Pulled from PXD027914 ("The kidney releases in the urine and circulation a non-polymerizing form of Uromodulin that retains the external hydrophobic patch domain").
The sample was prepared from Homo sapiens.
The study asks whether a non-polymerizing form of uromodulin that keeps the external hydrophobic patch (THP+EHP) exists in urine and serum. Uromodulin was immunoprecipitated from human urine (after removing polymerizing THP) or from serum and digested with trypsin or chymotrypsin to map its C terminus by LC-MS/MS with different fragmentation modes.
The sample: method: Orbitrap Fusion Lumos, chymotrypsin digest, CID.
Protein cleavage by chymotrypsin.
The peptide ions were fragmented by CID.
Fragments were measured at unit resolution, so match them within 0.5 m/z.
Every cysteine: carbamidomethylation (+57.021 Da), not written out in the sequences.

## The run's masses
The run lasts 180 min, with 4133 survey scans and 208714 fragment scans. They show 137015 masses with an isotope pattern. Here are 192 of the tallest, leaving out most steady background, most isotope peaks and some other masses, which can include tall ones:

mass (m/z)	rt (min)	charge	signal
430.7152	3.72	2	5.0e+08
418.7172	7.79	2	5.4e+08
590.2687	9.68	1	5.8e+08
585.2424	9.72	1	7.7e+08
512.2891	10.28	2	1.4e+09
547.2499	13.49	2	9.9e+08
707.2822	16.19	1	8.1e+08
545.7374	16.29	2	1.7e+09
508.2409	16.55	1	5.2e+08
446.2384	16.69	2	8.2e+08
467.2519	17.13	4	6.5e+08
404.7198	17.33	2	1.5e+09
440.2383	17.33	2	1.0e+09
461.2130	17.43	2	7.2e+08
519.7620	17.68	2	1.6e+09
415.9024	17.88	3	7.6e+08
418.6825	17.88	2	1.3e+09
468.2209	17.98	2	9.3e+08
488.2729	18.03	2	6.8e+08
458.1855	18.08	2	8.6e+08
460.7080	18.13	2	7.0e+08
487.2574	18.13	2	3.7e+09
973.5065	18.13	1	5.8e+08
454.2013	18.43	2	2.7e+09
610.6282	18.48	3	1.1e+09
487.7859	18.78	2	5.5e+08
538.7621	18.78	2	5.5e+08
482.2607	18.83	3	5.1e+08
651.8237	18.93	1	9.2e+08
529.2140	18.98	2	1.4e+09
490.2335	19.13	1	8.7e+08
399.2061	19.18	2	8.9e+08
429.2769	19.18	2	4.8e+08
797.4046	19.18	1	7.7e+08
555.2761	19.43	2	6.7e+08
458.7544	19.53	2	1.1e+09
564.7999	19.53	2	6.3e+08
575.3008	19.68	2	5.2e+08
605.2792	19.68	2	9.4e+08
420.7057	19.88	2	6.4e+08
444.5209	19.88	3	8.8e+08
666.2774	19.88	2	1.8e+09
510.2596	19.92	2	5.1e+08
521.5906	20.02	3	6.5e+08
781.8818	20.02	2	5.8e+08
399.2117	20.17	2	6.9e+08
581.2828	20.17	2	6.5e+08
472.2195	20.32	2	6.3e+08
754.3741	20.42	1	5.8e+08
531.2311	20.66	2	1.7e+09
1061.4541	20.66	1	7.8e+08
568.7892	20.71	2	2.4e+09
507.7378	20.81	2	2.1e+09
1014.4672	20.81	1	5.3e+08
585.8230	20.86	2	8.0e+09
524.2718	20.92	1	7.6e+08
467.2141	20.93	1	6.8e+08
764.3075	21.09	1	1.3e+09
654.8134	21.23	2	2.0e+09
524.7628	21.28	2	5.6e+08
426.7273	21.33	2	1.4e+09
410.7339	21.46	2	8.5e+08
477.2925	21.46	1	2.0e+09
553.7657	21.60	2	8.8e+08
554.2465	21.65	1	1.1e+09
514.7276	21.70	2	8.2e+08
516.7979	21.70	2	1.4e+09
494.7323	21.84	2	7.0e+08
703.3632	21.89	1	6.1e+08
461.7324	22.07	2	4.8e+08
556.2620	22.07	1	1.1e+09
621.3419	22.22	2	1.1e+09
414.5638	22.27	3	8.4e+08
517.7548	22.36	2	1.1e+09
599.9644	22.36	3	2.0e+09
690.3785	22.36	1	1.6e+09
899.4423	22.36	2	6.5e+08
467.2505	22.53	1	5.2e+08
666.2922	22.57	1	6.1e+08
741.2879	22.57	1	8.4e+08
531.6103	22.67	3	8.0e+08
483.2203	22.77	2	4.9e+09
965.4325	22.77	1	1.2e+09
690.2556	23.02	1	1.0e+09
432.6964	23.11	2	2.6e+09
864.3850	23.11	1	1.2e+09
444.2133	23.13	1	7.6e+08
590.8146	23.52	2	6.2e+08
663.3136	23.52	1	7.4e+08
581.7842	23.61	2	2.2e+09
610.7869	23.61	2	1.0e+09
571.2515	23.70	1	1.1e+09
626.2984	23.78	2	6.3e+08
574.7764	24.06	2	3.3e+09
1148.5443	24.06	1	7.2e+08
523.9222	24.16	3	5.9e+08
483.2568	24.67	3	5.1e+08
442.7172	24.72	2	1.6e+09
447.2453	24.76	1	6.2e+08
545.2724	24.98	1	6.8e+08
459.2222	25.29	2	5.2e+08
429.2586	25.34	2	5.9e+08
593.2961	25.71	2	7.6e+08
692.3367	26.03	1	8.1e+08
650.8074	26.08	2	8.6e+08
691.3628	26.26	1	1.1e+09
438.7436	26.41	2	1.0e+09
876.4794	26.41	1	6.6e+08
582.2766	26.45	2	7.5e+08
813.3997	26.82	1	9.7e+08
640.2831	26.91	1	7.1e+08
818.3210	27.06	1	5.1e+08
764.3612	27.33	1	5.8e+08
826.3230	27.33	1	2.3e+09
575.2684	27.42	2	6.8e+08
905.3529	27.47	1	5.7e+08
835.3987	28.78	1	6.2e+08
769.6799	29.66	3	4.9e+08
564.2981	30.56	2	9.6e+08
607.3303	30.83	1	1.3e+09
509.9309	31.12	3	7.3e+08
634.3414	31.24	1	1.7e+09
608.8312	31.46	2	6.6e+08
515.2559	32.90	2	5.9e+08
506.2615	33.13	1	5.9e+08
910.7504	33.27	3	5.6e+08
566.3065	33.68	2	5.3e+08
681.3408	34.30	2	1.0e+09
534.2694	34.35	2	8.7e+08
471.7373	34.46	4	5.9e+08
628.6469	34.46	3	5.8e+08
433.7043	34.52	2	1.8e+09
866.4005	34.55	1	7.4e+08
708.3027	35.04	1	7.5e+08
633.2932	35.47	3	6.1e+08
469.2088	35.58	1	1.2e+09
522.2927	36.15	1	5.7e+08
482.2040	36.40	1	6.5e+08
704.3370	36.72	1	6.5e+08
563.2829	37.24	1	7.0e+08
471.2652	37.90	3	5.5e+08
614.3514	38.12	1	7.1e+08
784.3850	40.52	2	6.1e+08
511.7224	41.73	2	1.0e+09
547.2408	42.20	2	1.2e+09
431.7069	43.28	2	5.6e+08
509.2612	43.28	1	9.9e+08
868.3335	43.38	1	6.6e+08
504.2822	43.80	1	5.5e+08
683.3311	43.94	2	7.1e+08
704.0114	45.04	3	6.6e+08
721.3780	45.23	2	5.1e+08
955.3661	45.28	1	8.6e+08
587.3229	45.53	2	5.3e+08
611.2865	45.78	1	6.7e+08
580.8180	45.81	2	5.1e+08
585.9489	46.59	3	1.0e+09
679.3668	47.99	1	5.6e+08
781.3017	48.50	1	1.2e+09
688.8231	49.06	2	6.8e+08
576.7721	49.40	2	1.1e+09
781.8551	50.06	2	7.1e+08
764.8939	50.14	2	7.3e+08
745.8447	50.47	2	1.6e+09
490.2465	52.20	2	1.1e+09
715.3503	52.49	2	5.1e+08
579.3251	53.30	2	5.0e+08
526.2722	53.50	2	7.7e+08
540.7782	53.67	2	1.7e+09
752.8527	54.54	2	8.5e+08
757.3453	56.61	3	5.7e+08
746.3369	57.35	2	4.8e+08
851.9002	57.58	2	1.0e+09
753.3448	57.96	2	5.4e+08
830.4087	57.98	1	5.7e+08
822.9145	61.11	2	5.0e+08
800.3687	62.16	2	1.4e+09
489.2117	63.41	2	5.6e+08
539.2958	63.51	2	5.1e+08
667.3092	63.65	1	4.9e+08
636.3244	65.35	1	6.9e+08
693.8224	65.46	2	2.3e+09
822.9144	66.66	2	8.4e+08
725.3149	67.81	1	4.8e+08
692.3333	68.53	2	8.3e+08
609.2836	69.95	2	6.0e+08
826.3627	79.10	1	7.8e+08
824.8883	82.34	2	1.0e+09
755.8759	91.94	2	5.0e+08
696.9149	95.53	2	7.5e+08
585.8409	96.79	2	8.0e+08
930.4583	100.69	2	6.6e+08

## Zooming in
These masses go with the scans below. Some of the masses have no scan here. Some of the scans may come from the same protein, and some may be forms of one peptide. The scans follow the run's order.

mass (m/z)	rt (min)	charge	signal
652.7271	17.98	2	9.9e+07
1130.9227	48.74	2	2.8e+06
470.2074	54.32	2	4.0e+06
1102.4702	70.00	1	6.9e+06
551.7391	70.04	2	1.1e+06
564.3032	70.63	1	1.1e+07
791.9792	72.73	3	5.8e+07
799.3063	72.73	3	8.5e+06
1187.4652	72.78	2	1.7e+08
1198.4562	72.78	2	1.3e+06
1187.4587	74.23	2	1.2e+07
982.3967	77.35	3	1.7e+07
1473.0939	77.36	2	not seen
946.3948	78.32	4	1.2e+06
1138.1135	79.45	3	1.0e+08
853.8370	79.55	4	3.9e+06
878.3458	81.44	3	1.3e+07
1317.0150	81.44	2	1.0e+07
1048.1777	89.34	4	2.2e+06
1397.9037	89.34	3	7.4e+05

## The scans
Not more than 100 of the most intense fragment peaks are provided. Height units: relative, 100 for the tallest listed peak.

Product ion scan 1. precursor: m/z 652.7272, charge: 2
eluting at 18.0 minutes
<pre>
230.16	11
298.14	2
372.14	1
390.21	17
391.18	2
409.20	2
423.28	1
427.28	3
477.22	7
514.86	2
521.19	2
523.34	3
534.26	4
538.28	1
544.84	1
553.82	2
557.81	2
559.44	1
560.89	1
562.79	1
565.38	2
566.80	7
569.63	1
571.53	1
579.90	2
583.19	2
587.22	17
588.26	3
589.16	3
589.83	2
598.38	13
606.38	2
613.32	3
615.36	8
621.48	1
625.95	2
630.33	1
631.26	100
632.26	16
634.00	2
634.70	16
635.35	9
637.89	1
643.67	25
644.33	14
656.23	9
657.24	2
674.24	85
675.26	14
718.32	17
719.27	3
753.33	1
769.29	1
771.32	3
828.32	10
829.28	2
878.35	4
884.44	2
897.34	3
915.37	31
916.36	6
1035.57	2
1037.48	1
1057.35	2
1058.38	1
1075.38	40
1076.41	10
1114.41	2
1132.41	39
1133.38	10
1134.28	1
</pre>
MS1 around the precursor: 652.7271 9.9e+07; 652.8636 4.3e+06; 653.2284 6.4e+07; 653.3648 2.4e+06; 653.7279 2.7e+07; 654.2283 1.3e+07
Possible peptides:
1) HCECSPGSCGPG	confident
What each peak is:
230.16	y3
390.21	y4
477.22	y5
534.26	y6
631.26	y7
718.32	y8
878.35	y9
298.14	b2
427.28	b3
587.22	b4
674.24	b5
771.32	b6
828.32	b7
915.37	b8
1075.38	b9
1132.41	b10
566.80	b10(2+)
615.36	b11(2+)
613.32	y7-H2O
656.23	b5-H2O
897.34	b8-H2O
643.67	p-H2O(2+)
391.18	y4 isotope
588.26	b4 isotope
632.26	y7 isotope
657.24	b5-H2O isotope
675.26	b5 isotope
719.27	y8 isotope
829.28	b7 isotope
916.36	b8 isotope
1076.41	b9 isotope
1133.38	b10 isotope

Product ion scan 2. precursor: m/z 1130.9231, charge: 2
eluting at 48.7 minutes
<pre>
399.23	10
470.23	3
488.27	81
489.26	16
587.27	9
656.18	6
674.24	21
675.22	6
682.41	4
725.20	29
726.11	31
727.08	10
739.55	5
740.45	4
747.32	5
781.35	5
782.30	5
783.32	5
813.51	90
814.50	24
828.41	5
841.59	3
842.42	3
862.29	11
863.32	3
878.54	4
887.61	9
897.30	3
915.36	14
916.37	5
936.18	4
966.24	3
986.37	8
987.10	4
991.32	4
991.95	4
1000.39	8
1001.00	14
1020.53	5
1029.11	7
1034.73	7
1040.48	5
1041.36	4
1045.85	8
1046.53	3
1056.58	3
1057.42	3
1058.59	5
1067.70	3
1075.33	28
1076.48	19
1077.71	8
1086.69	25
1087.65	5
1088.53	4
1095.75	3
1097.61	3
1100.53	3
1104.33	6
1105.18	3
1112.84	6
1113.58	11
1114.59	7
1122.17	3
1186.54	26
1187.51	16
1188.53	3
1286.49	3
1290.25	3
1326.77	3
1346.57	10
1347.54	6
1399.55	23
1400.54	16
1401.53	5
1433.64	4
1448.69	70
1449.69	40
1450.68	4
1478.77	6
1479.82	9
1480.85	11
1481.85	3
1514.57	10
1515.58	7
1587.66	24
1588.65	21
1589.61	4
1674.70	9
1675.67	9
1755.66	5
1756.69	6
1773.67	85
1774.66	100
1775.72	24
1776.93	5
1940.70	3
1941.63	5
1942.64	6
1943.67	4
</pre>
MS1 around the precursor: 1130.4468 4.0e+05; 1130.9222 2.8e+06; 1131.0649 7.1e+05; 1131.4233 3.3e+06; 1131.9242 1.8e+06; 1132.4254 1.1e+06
Relative to scan 1, this peptide measures about 956.39 Da heavier. The peaks in common include that scan's b5, b7, b8 and b9. Moved by the same mass: scan 1's y3 to 1186.54 (y12 here), y4 to 1346.57 (y13 here), y5 to 1433.64 (y14 here), y7 to 1587.66 (y16 here), y8 to 1674.70 (y17 here).
Possible peptides:
1) HCECSPGSCGPGLDCVPEGDA	confident
What each peak is:
488.27	y5
747.32	y7
862.29	y8
1186.54	y12
1346.57	y13
1433.64	y14
1587.66	y16
1674.70	y17
674.24	b5
828.41	b7
915.36	b8
1075.33	b9
1286.49	b12
1399.55	b13
1514.57	b14
1773.67	b16
887.61	b16(2+)
1086.69	b20(2+)
470.23	y5-H2O
656.18	b5-H2O
897.30	b8-H2O
1057.42	b9-H2O
1755.66	b16-H2O
399.23	a3
587.27	y6 or b4
489.26	y5 isotope
675.22	b5 isotope
863.32	y8 isotope
916.37	b8 isotope
1076.48	b9 isotope
1187.51	y12 isotope
1347.54	y13 isotope
1400.54	b13 isotope
1515.58	b14 isotope
1588.65	y16 isotope
1675.67	y17 isotope
1756.69	b16-H2O isotope
1774.66	b16 isotope

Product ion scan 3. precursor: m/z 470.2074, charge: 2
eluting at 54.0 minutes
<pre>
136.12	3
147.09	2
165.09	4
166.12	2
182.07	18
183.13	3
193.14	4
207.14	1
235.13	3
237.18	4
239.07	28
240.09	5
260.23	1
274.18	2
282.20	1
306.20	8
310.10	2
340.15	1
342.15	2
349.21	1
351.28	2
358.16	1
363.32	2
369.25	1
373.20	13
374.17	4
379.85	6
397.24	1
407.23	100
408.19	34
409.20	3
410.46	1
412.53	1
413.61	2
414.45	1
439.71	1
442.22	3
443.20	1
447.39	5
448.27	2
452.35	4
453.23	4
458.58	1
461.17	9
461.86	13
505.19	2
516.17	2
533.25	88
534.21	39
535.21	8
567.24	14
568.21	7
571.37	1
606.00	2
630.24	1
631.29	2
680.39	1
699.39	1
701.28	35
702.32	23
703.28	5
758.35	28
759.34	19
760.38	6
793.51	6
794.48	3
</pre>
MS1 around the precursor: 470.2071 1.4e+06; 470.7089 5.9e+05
Possible peptides:
1) LCVCPAGY	confident
What each peak is:
182.07	y1
239.07	y2
407.23	y4
567.24	y5
373.20	b3
533.25	b4
701.28	b6
758.35	b7
165.09	y1-NH3
461.17	p-H2O(2+)
136.12	Y immonium
374.17	b3 isotope
408.19	y4 isotope
534.21	b4 isotope

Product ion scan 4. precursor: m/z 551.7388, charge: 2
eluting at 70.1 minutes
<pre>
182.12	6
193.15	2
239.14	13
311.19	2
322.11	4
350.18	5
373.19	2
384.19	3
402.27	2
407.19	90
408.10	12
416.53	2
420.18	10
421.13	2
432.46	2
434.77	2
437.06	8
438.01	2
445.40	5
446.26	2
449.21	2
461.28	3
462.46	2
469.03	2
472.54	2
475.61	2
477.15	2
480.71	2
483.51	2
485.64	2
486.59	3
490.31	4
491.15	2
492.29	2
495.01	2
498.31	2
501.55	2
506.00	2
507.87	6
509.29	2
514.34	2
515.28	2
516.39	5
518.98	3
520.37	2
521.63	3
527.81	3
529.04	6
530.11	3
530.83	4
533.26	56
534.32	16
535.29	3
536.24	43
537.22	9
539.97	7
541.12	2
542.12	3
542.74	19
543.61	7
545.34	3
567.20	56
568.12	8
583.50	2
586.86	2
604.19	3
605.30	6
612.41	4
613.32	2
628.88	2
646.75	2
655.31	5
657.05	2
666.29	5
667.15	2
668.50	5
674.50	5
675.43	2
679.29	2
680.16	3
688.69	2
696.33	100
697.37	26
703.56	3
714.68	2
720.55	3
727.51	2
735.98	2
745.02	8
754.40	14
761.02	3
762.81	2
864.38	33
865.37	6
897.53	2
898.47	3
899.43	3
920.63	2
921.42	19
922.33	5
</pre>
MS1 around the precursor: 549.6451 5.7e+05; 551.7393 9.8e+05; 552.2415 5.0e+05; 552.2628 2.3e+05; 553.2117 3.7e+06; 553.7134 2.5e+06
Relative to scan 3, the neutral mass is about 163.06 Da heavier. Shared peaks include scan 3's y1, y2, y4 and y5. Moved by the same mass: that scan's b3 to 536.24 (b4 here), b4 to 696.33 (b5 here), b6 to 864.38 (b7 here), b7 to 921.42 (b8 here).
Possible peptides:
1) YLCVCPAGY	confident
What each peak is:
182.12	y1
239.14	y2
407.19	y4
567.20	y5
666.29	y6
437.06	b3
536.24	b4
696.33	b5
864.38	b7
921.42	b8
420.18	b3-NH3
542.74	p-H2O(2+)
408.10	y4 isotope
421.13	b3-NH3 isotope
438.01	b3 isotope
537.22	b4 isotope
568.12	y5 isotope
667.15	y6 isotope
697.37	b5 isotope
865.37	b7 isotope
922.33	b8 isotope

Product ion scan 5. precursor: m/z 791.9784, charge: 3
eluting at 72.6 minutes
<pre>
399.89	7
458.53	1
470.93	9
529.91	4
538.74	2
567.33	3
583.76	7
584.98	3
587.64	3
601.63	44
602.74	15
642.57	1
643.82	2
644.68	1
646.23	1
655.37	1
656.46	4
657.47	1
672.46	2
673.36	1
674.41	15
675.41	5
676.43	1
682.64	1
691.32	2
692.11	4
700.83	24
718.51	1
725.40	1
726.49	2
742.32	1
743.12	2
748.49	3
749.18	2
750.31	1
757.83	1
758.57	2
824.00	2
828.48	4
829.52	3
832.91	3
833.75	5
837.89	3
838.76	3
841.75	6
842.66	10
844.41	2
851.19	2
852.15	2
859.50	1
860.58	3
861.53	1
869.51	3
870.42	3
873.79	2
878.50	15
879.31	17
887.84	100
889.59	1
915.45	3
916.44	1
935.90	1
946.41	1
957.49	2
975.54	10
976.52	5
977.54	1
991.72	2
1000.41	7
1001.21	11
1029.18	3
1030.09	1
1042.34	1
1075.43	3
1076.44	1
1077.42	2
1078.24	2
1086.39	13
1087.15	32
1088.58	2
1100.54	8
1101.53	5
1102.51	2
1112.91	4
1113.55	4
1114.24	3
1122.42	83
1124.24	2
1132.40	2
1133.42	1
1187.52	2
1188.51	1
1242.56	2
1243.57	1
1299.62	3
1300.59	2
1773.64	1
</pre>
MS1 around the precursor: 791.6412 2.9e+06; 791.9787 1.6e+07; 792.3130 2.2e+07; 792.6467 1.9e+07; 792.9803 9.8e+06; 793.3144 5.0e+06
Compared with scan 2, this peptide measures about 113.08 Da heavier. The peaks in common include that scan's b5, b7, b8, b9 and b20(2+). Shifted by that mass: scan 2's y5 to 601.63 (y6 here), y7 to 860.58 (y8 here), y8 to 975.54 (y9 here), y12 to 1299.62 (y13 here).
Possible peptides:
1) HCECSPGSCGPGLDCVPEGDAL	confident
What each peak is:
601.63	y6
860.58	y8
975.54	y9
1299.62	y13
674.41	b5
828.48	b7
915.45	b8
1075.43	b9
1132.40	b10
1029.18	b19(2+)
1086.39	b20(2+)
842.66	y8-H2O
656.46	b5-H2O
878.50	b16-H2O(2+)
991.72	b18-H2O(2+)
602.74	y6 isotope
657.47	b5-H2O isotope
675.41	b5 isotope
861.53	y8 isotope
916.44	b8 isotope
976.52	y9 isotope
1076.44	b9 isotope
1133.42	b10 isotope
1300.59	y13 isotope

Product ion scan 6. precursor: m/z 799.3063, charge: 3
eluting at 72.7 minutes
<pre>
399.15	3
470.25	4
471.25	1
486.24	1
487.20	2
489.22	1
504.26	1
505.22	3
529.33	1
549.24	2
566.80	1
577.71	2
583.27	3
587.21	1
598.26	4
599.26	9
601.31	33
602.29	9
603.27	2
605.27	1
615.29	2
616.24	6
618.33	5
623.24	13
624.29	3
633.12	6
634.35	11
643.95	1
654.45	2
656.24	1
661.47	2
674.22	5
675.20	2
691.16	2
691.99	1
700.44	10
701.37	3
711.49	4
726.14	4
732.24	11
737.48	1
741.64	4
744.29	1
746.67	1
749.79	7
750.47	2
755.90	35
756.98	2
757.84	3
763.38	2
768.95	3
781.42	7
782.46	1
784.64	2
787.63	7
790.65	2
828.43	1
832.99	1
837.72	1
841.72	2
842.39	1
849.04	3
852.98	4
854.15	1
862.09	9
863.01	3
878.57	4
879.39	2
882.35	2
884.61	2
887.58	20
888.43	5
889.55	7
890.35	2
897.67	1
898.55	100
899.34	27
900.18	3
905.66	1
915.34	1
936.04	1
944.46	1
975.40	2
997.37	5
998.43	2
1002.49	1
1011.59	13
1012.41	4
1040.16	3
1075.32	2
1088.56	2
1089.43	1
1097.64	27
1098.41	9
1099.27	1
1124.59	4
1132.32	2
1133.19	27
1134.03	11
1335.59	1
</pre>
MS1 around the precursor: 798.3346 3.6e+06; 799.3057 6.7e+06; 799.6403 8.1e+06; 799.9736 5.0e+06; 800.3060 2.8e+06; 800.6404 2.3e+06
Against scan 5, this peptide measures about 21.98 Da heavier. Shared peaks include scan 5's b5 and y6. Shifted by that mass, divided by the ion's charge: scan 5's b19(2+) to 1040.16, b20(2+) to 1097.64, y9 to 997.37.
Possible peptides:
1) HCECSPGSCGPGLDCVPEGDAL + a sodium ion in place of a proton (+21.982 Da) (site open)	fairly confident
What each peak is:
601.31	y6
997.37	y9
674.22	b5
615.29	b11(2+)
768.95	b14(2+)
849.04	b15(2+)
898.55	b16(2+)
1011.59	b18(2+)
1040.16	b19(2+)
1097.64	b20(2+)
1133.19	b21(2+)
583.27	y6-H2O
399.15	a3
700.44	y7 or b13(2+)
602.29	y6 isotope
675.20	b5 isotope
998.43	y9 isotope

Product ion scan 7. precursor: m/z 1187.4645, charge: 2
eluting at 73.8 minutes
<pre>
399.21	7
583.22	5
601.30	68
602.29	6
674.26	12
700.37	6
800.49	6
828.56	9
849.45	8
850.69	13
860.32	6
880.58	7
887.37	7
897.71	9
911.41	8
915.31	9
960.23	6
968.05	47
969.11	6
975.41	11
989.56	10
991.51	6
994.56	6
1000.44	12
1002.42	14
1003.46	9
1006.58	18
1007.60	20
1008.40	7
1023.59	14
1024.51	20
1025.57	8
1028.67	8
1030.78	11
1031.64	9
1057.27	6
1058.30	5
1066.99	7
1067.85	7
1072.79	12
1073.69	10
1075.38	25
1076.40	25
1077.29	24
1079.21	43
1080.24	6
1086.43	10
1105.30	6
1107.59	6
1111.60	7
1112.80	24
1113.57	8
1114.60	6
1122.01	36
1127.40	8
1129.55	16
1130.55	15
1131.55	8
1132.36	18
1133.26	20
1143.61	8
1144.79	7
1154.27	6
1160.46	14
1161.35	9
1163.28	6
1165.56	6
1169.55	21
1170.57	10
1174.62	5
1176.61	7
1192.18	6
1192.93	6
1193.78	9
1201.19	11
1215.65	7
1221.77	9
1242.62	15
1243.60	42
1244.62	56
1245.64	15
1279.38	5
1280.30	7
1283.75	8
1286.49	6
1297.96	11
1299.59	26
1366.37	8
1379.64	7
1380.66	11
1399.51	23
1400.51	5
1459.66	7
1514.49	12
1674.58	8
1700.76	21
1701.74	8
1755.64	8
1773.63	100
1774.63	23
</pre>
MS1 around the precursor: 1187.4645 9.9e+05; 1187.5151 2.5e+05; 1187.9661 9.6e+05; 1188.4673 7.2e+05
Same neutral mass as scan 5, at another charge. Shared peaks include scan 5's b8, b9, b10, b20(2+), y6, y8, y9 and y13.
Possible peptides:
1) HCECSPGSCGPGLDCVPEGDAL	confident
What each peak is:
601.30	y6
700.37	y7
860.32	y8
975.41	y9
1242.62	y12
1299.59	y13
1459.66	y14
1700.76	y17
674.26	b5
915.31	b8
1075.38	b9
1132.36	b10
1286.49	b12
1399.51	b13
1514.49	b14
1674.58	b15
1773.63	b16
1000.44	b18(2+)
1086.43	b20(2+)
1122.01	b21(2+)
583.22	y6-H2O
1057.27	b9-H2O
1755.64	b16-H2O
399.21	a3
887.37	a8
602.29	y6 isotope
1400.51	b13 isotope
1701.74	y17 isotope
1774.63	b16 isotope

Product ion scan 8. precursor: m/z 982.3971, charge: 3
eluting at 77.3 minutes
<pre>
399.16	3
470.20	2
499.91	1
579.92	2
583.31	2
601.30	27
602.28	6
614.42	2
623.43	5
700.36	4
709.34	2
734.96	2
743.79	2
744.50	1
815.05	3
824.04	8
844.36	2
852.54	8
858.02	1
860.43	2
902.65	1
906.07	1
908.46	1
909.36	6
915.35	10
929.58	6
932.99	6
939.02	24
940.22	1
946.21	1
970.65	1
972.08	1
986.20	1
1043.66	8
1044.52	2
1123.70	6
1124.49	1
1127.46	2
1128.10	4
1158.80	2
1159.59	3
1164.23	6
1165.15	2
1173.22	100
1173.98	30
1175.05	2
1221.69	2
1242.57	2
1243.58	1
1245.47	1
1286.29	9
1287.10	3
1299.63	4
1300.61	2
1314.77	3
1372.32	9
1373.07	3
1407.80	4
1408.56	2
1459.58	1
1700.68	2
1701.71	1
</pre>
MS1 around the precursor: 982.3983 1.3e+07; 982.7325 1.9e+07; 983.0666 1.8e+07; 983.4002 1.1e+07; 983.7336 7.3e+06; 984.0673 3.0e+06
Against scan 7, the neutral mass is about 571.26 Da heavier. The peaks in common include scan 7's y6, y7, y12, y13 and y14. Shifted by that mass, divided by the ion's charge: scan 7's b18(2+) to 1286.29 (b23(2+) here), b20(2+) to 1372.32 (b25(2+) here), b21(2+) to 1407.80 (b26(2+) here).
Possible peptides:
1) RGDGWHCECSPGSCGPGLDCVPEGDAL	confident
What each peak is:
601.30	y6
700.36	y7
1242.57	y12
1299.63	y13
1459.58	y14
579.92	b9(2+)
623.43	b10(2+)
743.79	b13(2+)
824.04	b14(2+)
852.54	b15(2+)
929.58	b17(2+)
1043.66	b19(2+)
1123.70	b20(2+)
1173.22	b21(2+)
1286.29	b23(2+)
1314.77	b24(2+)
1372.32	b25(2+)
915.35	b25(3+)
1407.80	b26(2+)
939.02	b26(3+)
1127.46	y11-H2O
602.28	y6 isotope
1243.58	y12 isotope
1300.61	y13 isotope

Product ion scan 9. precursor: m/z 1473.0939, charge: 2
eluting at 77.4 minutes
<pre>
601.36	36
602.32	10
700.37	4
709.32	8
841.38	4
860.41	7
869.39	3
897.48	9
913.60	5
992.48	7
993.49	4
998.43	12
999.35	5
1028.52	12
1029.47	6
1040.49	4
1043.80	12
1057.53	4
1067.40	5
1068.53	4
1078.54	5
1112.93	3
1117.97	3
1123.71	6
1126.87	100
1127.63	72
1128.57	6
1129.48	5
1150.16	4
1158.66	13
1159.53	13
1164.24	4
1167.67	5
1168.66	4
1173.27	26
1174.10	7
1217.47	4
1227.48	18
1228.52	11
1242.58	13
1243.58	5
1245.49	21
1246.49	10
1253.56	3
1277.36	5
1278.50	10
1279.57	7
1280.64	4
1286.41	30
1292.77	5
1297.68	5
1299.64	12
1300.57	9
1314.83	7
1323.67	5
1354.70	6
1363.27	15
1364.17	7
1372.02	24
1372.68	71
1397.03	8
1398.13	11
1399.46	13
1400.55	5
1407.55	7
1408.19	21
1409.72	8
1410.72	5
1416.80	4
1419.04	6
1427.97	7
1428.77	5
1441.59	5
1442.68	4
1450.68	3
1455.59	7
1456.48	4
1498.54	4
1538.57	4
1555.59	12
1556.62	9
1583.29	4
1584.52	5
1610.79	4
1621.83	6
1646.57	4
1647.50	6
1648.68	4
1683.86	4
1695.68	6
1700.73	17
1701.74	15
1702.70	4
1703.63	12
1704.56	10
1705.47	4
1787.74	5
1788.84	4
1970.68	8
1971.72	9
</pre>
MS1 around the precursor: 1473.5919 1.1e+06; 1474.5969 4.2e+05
Same neutral mass as scan 8, at another charge and at about the same time. Recurring here: that scan's b21(2+), b23(2+), b25(2+), y6, y7, y12 and y13.
Possible peptides:
1) RGDGWHCECSPGSCGPGLDCVPEGDAL	confident
What each peak is:
601.36	y6
700.37	y7
860.41	y8
1242.58	y12
1299.64	y13
1700.73	y17
1787.74	y18
709.32	b6
869.39	b7
998.43	b8
1245.49	b10
1399.46	b12
1646.57	b14
1703.63	b15
1970.68	b18
1173.27	b21(2+)
1286.41	b23(2+)
1372.02	b25(2+)
1441.59	y14-H2O
1227.48	b10-H2O
841.38	a7
1217.47	a10
602.32	y6 isotope
999.35	b8 isotope
1243.58	y12 isotope
1246.49	b10 isotope
1300.57	y13 isotope
1400.55	b12 isotope
1442.68	y14-H2O isotope
1701.74	y17 isotope
1704.56	b15 isotope
1788.84	y18 isotope
1971.72	b18 isotope

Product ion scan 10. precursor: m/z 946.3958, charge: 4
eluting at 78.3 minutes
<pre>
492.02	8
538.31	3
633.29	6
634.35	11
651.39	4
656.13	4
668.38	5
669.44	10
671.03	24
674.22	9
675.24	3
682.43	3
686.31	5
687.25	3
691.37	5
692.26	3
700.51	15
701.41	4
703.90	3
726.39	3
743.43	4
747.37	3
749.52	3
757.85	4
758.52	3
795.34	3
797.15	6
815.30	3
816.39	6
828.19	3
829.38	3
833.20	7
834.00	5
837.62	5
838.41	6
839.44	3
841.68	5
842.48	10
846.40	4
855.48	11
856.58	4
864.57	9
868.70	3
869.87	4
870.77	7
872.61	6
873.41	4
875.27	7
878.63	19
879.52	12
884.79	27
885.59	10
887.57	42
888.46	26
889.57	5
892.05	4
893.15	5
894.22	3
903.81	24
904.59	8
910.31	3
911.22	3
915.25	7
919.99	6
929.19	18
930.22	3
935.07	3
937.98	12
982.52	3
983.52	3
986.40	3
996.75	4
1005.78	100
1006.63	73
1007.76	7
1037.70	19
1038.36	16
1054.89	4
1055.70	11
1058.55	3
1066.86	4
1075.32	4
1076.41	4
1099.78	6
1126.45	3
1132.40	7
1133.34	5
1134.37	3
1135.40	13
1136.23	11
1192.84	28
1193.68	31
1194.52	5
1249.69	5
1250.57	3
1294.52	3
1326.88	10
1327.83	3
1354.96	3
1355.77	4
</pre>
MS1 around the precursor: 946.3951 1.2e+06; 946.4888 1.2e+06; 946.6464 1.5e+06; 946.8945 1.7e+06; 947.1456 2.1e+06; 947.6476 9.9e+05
Against scan 7, this peptide measures about 1408.64 Da heavier. Shared peaks include scan 7's b5, b8, b9 and b10.
Possible peptides:
1) HCECSPGSCGPGLDCVPEGDALVCADPCQAHRTL	fairly confident
What each peak is:
982.52	y8
1005.78	y18(2+)
671.03	y18(3+)
1135.40	y20(2+)
1192.84	y21(2+)
884.79	y24(3+)
674.22	b5
828.19	b7
915.25	b8
1075.32	b9
1132.40	b10
700.51	b13(2+)
887.57	b16(2+)
675.24	b5 isotope
1133.34	b10 isotope

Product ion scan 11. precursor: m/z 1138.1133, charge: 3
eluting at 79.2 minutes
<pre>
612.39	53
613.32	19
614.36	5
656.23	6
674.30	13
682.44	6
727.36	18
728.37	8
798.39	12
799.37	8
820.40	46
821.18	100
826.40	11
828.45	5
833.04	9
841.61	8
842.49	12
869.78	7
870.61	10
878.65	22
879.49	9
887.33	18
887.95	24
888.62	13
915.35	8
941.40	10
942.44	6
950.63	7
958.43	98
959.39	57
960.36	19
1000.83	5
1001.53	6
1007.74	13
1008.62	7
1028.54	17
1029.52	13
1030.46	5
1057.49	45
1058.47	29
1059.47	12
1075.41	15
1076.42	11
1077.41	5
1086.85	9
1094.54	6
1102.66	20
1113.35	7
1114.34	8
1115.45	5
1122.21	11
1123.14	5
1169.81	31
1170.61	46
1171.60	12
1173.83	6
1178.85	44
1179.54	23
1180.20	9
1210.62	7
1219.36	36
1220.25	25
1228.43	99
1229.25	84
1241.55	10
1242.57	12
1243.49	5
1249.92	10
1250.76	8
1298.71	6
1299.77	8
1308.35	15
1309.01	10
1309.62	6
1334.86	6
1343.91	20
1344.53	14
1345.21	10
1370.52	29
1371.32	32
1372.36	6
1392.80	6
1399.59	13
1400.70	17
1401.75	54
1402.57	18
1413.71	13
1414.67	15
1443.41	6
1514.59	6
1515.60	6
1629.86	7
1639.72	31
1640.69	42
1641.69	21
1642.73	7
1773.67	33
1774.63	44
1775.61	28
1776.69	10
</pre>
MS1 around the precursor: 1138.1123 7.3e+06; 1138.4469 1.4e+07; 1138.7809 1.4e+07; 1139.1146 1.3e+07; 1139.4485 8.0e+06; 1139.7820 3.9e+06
Against scan 10, this peptide measures about 370.24 Da lighter. The peaks in common include that scan's b5, b7, b8 and b9. Shifted by that mass, divided by the ion's charge: that scan's y8 to 612.39 (y5 here), y18(2+) to 820.40 (y15(2+) here), y21(2+) to 1007.74 (y18(2+) here).
Possible peptides:
1) HCECSPGSCGPGLDCVPEGDALVCADPCQAH	confident
What each peak is:
612.39	y5
727.36	y6
798.39	y7
958.43	y8
1057.49	y9
1170.61	y10
1241.55	y11
1639.72	y15
820.40	y15(2+)
1007.74	y18(2+)
1169.81	y22(2+)
1249.92	y23(2+)
1370.52	y26(2+)
674.30	b5
828.45	b7
915.35	b8
1075.41	b9
1399.59	b13
1514.59	b14
1773.67	b16
1122.21	b21(2+)
1178.85	b22(2+)
1228.43	b23(2+)
1308.35	b24(2+)
1343.91	b25(2+)
656.23	b5-H2O
1114.34	b10-H2O
887.33	b16(2+) or a8
1413.71	y13 or y27(2+)
613.32	y5 isotope
728.37	y6 isotope
799.37	y7 isotope
959.39	y8 isotope
1058.47	y9 isotope
1076.42	b9 isotope
1115.45	b10-H2O isotope
1171.60	y10 isotope
1515.60	b14 isotope
1774.63	b16 isotope

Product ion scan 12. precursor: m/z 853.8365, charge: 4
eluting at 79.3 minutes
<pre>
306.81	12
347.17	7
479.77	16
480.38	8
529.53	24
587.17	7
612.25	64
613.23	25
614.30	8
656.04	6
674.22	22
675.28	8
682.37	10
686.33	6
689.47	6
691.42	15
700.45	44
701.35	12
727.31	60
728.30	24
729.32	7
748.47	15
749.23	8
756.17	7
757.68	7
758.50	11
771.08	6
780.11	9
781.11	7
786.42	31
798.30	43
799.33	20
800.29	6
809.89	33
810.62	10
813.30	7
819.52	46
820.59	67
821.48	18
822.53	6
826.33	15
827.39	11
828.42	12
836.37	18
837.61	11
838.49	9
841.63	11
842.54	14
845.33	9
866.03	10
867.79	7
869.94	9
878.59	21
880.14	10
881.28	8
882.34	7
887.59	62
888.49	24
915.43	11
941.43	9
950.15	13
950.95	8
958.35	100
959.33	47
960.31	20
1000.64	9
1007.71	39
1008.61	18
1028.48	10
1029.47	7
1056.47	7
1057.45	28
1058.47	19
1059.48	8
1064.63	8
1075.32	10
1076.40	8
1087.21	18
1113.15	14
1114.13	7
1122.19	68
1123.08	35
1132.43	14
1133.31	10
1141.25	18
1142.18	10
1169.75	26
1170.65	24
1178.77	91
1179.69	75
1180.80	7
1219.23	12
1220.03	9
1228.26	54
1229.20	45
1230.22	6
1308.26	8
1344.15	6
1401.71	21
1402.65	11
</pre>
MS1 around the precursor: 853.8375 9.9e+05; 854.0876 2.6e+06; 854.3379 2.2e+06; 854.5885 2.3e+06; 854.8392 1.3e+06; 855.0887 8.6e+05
Same neutral mass as scan 11, at another charge and at about the same time. The peaks in common include that scan's b24(2+), y5, y6, y7, y8, y9, y15(2+) and y18(2+).
Possible peptides:
1) HCECSPGSCGPGLDCVPEGDALVCADPCQAH	confident
What each peak is:
612.25	y5
306.81	y5(2+)
727.31	y6
798.30	y7
958.35	y8
479.77	y8(2+)
1057.45	y9
820.59	y15(2+)
869.94	y16(2+)
950.15	y17(2+)
1007.71	y18(2+)
1141.25	y21(2+)
587.17	b4
674.22	b5
828.42	b7
915.43	b8
1075.32	b9
1132.43	b10
700.45	b13(2+)
757.68	b14(2+)
887.59	b16(2+)
1000.64	b18(2+)
1122.19	b21(2+)
1178.77	b22(2+)
1228.26	b23(2+)
1308.26	b24(2+)
1113.15	b21-H2O(2+)
1219.23	b23-H2O(2+)
1169.75	y22(2+) or b22-H2O(2+)
613.23	y5 isotope
675.28	b5 isotope
728.30	y6 isotope
799.33	y7 isotope
959.33	y8 isotope
1058.47	y9 isotope
1076.40	b9 isotope
1133.31	b10 isotope

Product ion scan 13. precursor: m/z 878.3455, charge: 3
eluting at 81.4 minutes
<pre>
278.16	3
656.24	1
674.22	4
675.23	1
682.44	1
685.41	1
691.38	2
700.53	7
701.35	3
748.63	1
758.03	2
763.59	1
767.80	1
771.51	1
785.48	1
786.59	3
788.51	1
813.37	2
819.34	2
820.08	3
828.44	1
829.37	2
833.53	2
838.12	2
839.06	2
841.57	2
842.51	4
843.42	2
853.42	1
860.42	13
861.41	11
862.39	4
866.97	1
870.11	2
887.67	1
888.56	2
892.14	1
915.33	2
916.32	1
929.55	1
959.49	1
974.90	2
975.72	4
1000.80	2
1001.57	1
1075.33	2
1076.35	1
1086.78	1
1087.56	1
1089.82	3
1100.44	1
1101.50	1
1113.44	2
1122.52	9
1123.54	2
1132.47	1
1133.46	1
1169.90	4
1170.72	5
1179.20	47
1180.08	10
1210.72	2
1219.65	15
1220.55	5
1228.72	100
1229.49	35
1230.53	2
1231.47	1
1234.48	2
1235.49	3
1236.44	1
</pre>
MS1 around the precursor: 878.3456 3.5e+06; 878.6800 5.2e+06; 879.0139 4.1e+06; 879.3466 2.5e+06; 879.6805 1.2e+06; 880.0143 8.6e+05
Relative to scan 12, the neutral mass is about 779.30 Da lighter. The peaks in common include that scan's b5, b13(2+) and b14(2+). Moved by the same mass: that scan's y9 to 278.16 (y2 here).
Possible peptides:
1) HCECSPGSCGPGLDCVPEGDALVC	confident
What each peak is:
278.16	y2
860.42	y8
674.22	b5
700.53	b13(2+)
758.03	b14(2+)
842.51	y8-H2O
675.23	b5 isotope
843.42	y8-H2O isotope

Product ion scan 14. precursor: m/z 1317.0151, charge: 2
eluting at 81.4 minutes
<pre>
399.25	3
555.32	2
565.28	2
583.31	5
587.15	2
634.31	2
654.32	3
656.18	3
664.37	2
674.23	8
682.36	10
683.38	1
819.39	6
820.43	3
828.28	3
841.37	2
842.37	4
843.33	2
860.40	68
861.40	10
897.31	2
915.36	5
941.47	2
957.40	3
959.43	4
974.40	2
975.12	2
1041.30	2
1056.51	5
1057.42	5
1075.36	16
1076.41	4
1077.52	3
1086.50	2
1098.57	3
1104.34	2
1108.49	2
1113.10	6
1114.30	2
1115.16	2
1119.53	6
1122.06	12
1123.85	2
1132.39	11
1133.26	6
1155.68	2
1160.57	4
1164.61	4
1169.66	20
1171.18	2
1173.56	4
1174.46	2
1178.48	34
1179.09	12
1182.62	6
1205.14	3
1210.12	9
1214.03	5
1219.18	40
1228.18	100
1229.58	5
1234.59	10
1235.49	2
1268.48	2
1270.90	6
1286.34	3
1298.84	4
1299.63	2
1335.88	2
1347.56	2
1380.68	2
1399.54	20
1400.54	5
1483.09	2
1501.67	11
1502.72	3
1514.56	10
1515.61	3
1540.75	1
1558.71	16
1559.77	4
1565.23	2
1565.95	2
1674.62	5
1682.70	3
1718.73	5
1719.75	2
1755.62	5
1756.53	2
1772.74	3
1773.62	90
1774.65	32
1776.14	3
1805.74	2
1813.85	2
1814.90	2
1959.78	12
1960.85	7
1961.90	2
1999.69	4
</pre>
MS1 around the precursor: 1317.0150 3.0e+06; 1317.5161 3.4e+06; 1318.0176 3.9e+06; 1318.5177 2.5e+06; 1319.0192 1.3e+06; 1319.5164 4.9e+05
Relative to scan 7, this peptide measures about 259.10 Da heavier. Recurring here: scan 7's b9, b10, b12, b13, b14, b15, b16 and b21(2+). Shifted by that mass: that scan's y6 to 860.40 (y8 here), y7 to 959.43 (y9 here), y8 to 1119.53 (y10 here), y9 to 1234.59 (y11 here), y12 to 1501.67 (y14 here).
Possible peptides:
1) HCECSPGSCGPGLDCVPEGDALVC	confident
What each peak is:
634.31	y6
860.40	y8
959.43	y9
1119.53	y10
1234.59	y11
1501.67	y14
1558.71	y15
1718.73	y16
1805.74	y17
1959.78	y19
587.15	b4
674.23	b5
828.28	b7
915.36	b8
1075.36	b9
1132.39	b10
1229.58	b11
1286.34	b12
1399.54	b13
1514.56	b14
1674.62	b15
1773.62	b16
1999.69	b18
1122.06	b21(2+)
1178.48	b22(2+)
1228.18	b23(2+)
842.37	y8-H2O
656.18	b5-H2O
897.31	b8-H2O
1268.48	b12-H2O
1755.62	b16-H2O
1169.66	b22-H2O(2+)
1219.18	b23-H2O(2+)
399.25	a3
843.33	y8-H2O isotope
861.40	y8 isotope
1076.41	b9 isotope
1133.26	b10 isotope
1235.49	y11 isotope
1400.54	b13 isotope
1502.72	y14 isotope
1515.61	b14 isotope
1559.77	y15 isotope
1719.75	y16 isotope
1756.53	b16-H2O isotope
1774.65	b16 isotope
1960.85	y19 isotope

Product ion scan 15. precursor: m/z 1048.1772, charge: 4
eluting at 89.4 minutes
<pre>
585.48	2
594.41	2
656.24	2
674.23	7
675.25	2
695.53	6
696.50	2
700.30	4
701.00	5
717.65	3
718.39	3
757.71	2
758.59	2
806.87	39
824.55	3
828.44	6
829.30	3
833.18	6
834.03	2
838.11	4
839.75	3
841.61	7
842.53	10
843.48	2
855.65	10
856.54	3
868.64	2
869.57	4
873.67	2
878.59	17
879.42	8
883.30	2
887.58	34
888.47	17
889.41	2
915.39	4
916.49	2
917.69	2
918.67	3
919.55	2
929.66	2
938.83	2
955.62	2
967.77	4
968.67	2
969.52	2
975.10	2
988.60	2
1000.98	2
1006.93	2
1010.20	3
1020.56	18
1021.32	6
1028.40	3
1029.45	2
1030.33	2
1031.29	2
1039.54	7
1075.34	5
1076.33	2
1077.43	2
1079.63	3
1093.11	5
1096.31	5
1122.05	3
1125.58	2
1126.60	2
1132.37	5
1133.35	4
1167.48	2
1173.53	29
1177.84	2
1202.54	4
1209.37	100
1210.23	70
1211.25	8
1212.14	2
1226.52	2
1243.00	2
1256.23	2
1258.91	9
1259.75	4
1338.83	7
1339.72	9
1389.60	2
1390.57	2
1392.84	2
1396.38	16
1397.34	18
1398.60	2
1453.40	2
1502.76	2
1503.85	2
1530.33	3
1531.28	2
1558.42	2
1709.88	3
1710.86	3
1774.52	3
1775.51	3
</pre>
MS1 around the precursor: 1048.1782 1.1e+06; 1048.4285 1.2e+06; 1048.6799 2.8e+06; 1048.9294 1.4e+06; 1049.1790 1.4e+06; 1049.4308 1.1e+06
Compared with scan 10, the neutral mass is about 407.13 Da heavier. The peaks in common include scan 10's b5, b7, b9 and b16(2+). Moved by the same mass, divided by the ion's charge: scan 10's y8 to 1389.60 (y11 here), y18(2+) to 1209.37 (y21(2+) here), y20(2+) to 1338.83 (y23(2+) here), y21(2+) to 1396.38 (y24(2+) here).
Possible peptides:
1) HCECSPGSCGPGLDCVPEGDALVCADPCQAHRTLDEY	confident
What each peak is:
1389.60	y11
1209.37	y21(2+)
1258.91	y22(2+)
1338.83	y23(2+)
1396.38	y24(2+)
674.23	b5
828.44	b7
1075.34	b9
887.58	b16(2+)
1122.05	b21(2+)
656.24	b5-H2O
878.59	b16-H2O(2+)
675.25	b5 isotope
829.30	b7 isotope
1076.33	b9 isotope
1390.57	y11 isotope

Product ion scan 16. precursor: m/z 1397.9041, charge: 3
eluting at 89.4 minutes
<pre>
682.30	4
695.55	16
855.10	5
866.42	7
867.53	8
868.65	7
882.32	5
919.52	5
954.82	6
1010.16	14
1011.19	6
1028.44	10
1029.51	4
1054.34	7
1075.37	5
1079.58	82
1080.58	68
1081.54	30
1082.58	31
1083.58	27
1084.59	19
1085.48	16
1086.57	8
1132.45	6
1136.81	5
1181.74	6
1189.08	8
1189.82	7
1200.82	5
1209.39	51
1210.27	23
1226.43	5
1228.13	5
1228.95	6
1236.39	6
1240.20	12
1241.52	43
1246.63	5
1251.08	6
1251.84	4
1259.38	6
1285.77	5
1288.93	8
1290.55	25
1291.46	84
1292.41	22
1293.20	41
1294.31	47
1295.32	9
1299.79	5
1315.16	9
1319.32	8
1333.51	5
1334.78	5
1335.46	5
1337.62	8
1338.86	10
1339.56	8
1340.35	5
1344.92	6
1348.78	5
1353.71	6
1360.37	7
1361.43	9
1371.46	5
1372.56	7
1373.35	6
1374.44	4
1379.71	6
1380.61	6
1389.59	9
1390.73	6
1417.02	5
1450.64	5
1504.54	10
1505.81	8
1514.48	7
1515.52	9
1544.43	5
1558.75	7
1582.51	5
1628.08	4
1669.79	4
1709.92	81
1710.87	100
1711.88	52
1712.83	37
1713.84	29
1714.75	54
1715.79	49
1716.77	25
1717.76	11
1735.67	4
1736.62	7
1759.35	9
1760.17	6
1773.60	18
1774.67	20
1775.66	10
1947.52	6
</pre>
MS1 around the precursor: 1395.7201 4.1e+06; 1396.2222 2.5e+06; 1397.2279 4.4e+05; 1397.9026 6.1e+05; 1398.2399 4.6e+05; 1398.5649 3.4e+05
Possible peptides:
1) HCECSPGSCGPGLDCVPEGDALVCADPCQAHRTLDEY via the M+2 peak	fairly confident
What each peak is:
1389.59	y11
695.55	y11(2+)
1504.54	y12
1735.67	y14
1010.16	y17(2+)
1209.39	y21(2+)
1338.86	y23(2+)
1709.92	y31(2+)
1075.37	b9
1514.48	b14
1773.60	b16
1228.13	b23(2+)
1294.31	b35(3+)
1372.56	y11-NH3
1390.73	y11 isotope
1774.67	b16 isotope

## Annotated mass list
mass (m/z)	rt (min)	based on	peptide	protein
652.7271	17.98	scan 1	HCECSPGSCGPG	UMOD
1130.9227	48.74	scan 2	HCECSPGSCGPGLDCVPEGDA	UMOD
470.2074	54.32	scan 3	LCVCPAGY	UMOD (or a close relative)
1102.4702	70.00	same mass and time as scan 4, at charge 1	YLCVCPAGY	UMOD
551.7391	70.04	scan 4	YLCVCPAGY	UMOD
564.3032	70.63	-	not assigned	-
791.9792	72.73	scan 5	HCECSPGSCGPGLDCVPEGDAL	UMOD
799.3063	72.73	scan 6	HCECSPGSCGPGLDCVPEGDAL, carrying a sodium ion in place of a proton (+21.982 Da) at an undetermined site	UMOD
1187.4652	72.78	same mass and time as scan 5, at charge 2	HCECSPGSCGPGLDCVPEGDAL	UMOD
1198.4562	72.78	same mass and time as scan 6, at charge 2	HCECSPGSCGPGLDCVPEGDAL with a sodium ion in place of a proton (+21.982 Da) (unlocalised)	UMOD
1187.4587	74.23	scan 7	HCECSPGSCGPGLDCVPEGDAL	UMOD
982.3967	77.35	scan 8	RGDGWHCECSPGSCGPGLDCVPEGDAL	UMOD
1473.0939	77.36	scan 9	RGDGWHCECSPGSCGPGLDCVPEGDAL	UMOD
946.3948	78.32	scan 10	HCECSPGSCGPGLDCVPEGDALVCADPCQAHRTL	UMOD
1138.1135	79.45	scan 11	HCECSPGSCGPGLDCVPEGDALVCADPCQAH	UMOD
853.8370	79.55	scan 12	HCECSPGSCGPGLDCVPEGDALVCADPCQAH	UMOD
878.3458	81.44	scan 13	HCECSPGSCGPGLDCVPEGDALVC	UMOD
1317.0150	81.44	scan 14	HCECSPGSCGPGLDCVPEGDALVC	UMOD
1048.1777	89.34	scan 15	HCECSPGSCGPGLDCVPEGDALVCADPCQAHRTLDEY	UMOD
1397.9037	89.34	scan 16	HCECSPGSCGPGLDCVPEGDALVCADPCQAHRTLDEY via the M+2 peak	UMOD

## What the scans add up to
- Scans 1, 2, 3, 4, 5, 6, 7, 8, 9, 10, 11, 12, 13, 14, 15 and 16: 10 peptides of Uromodulin (UMOD, P07911). These scans cover residues 133-183 of its 640 residues. 1 of the peptides could also come from a close relative.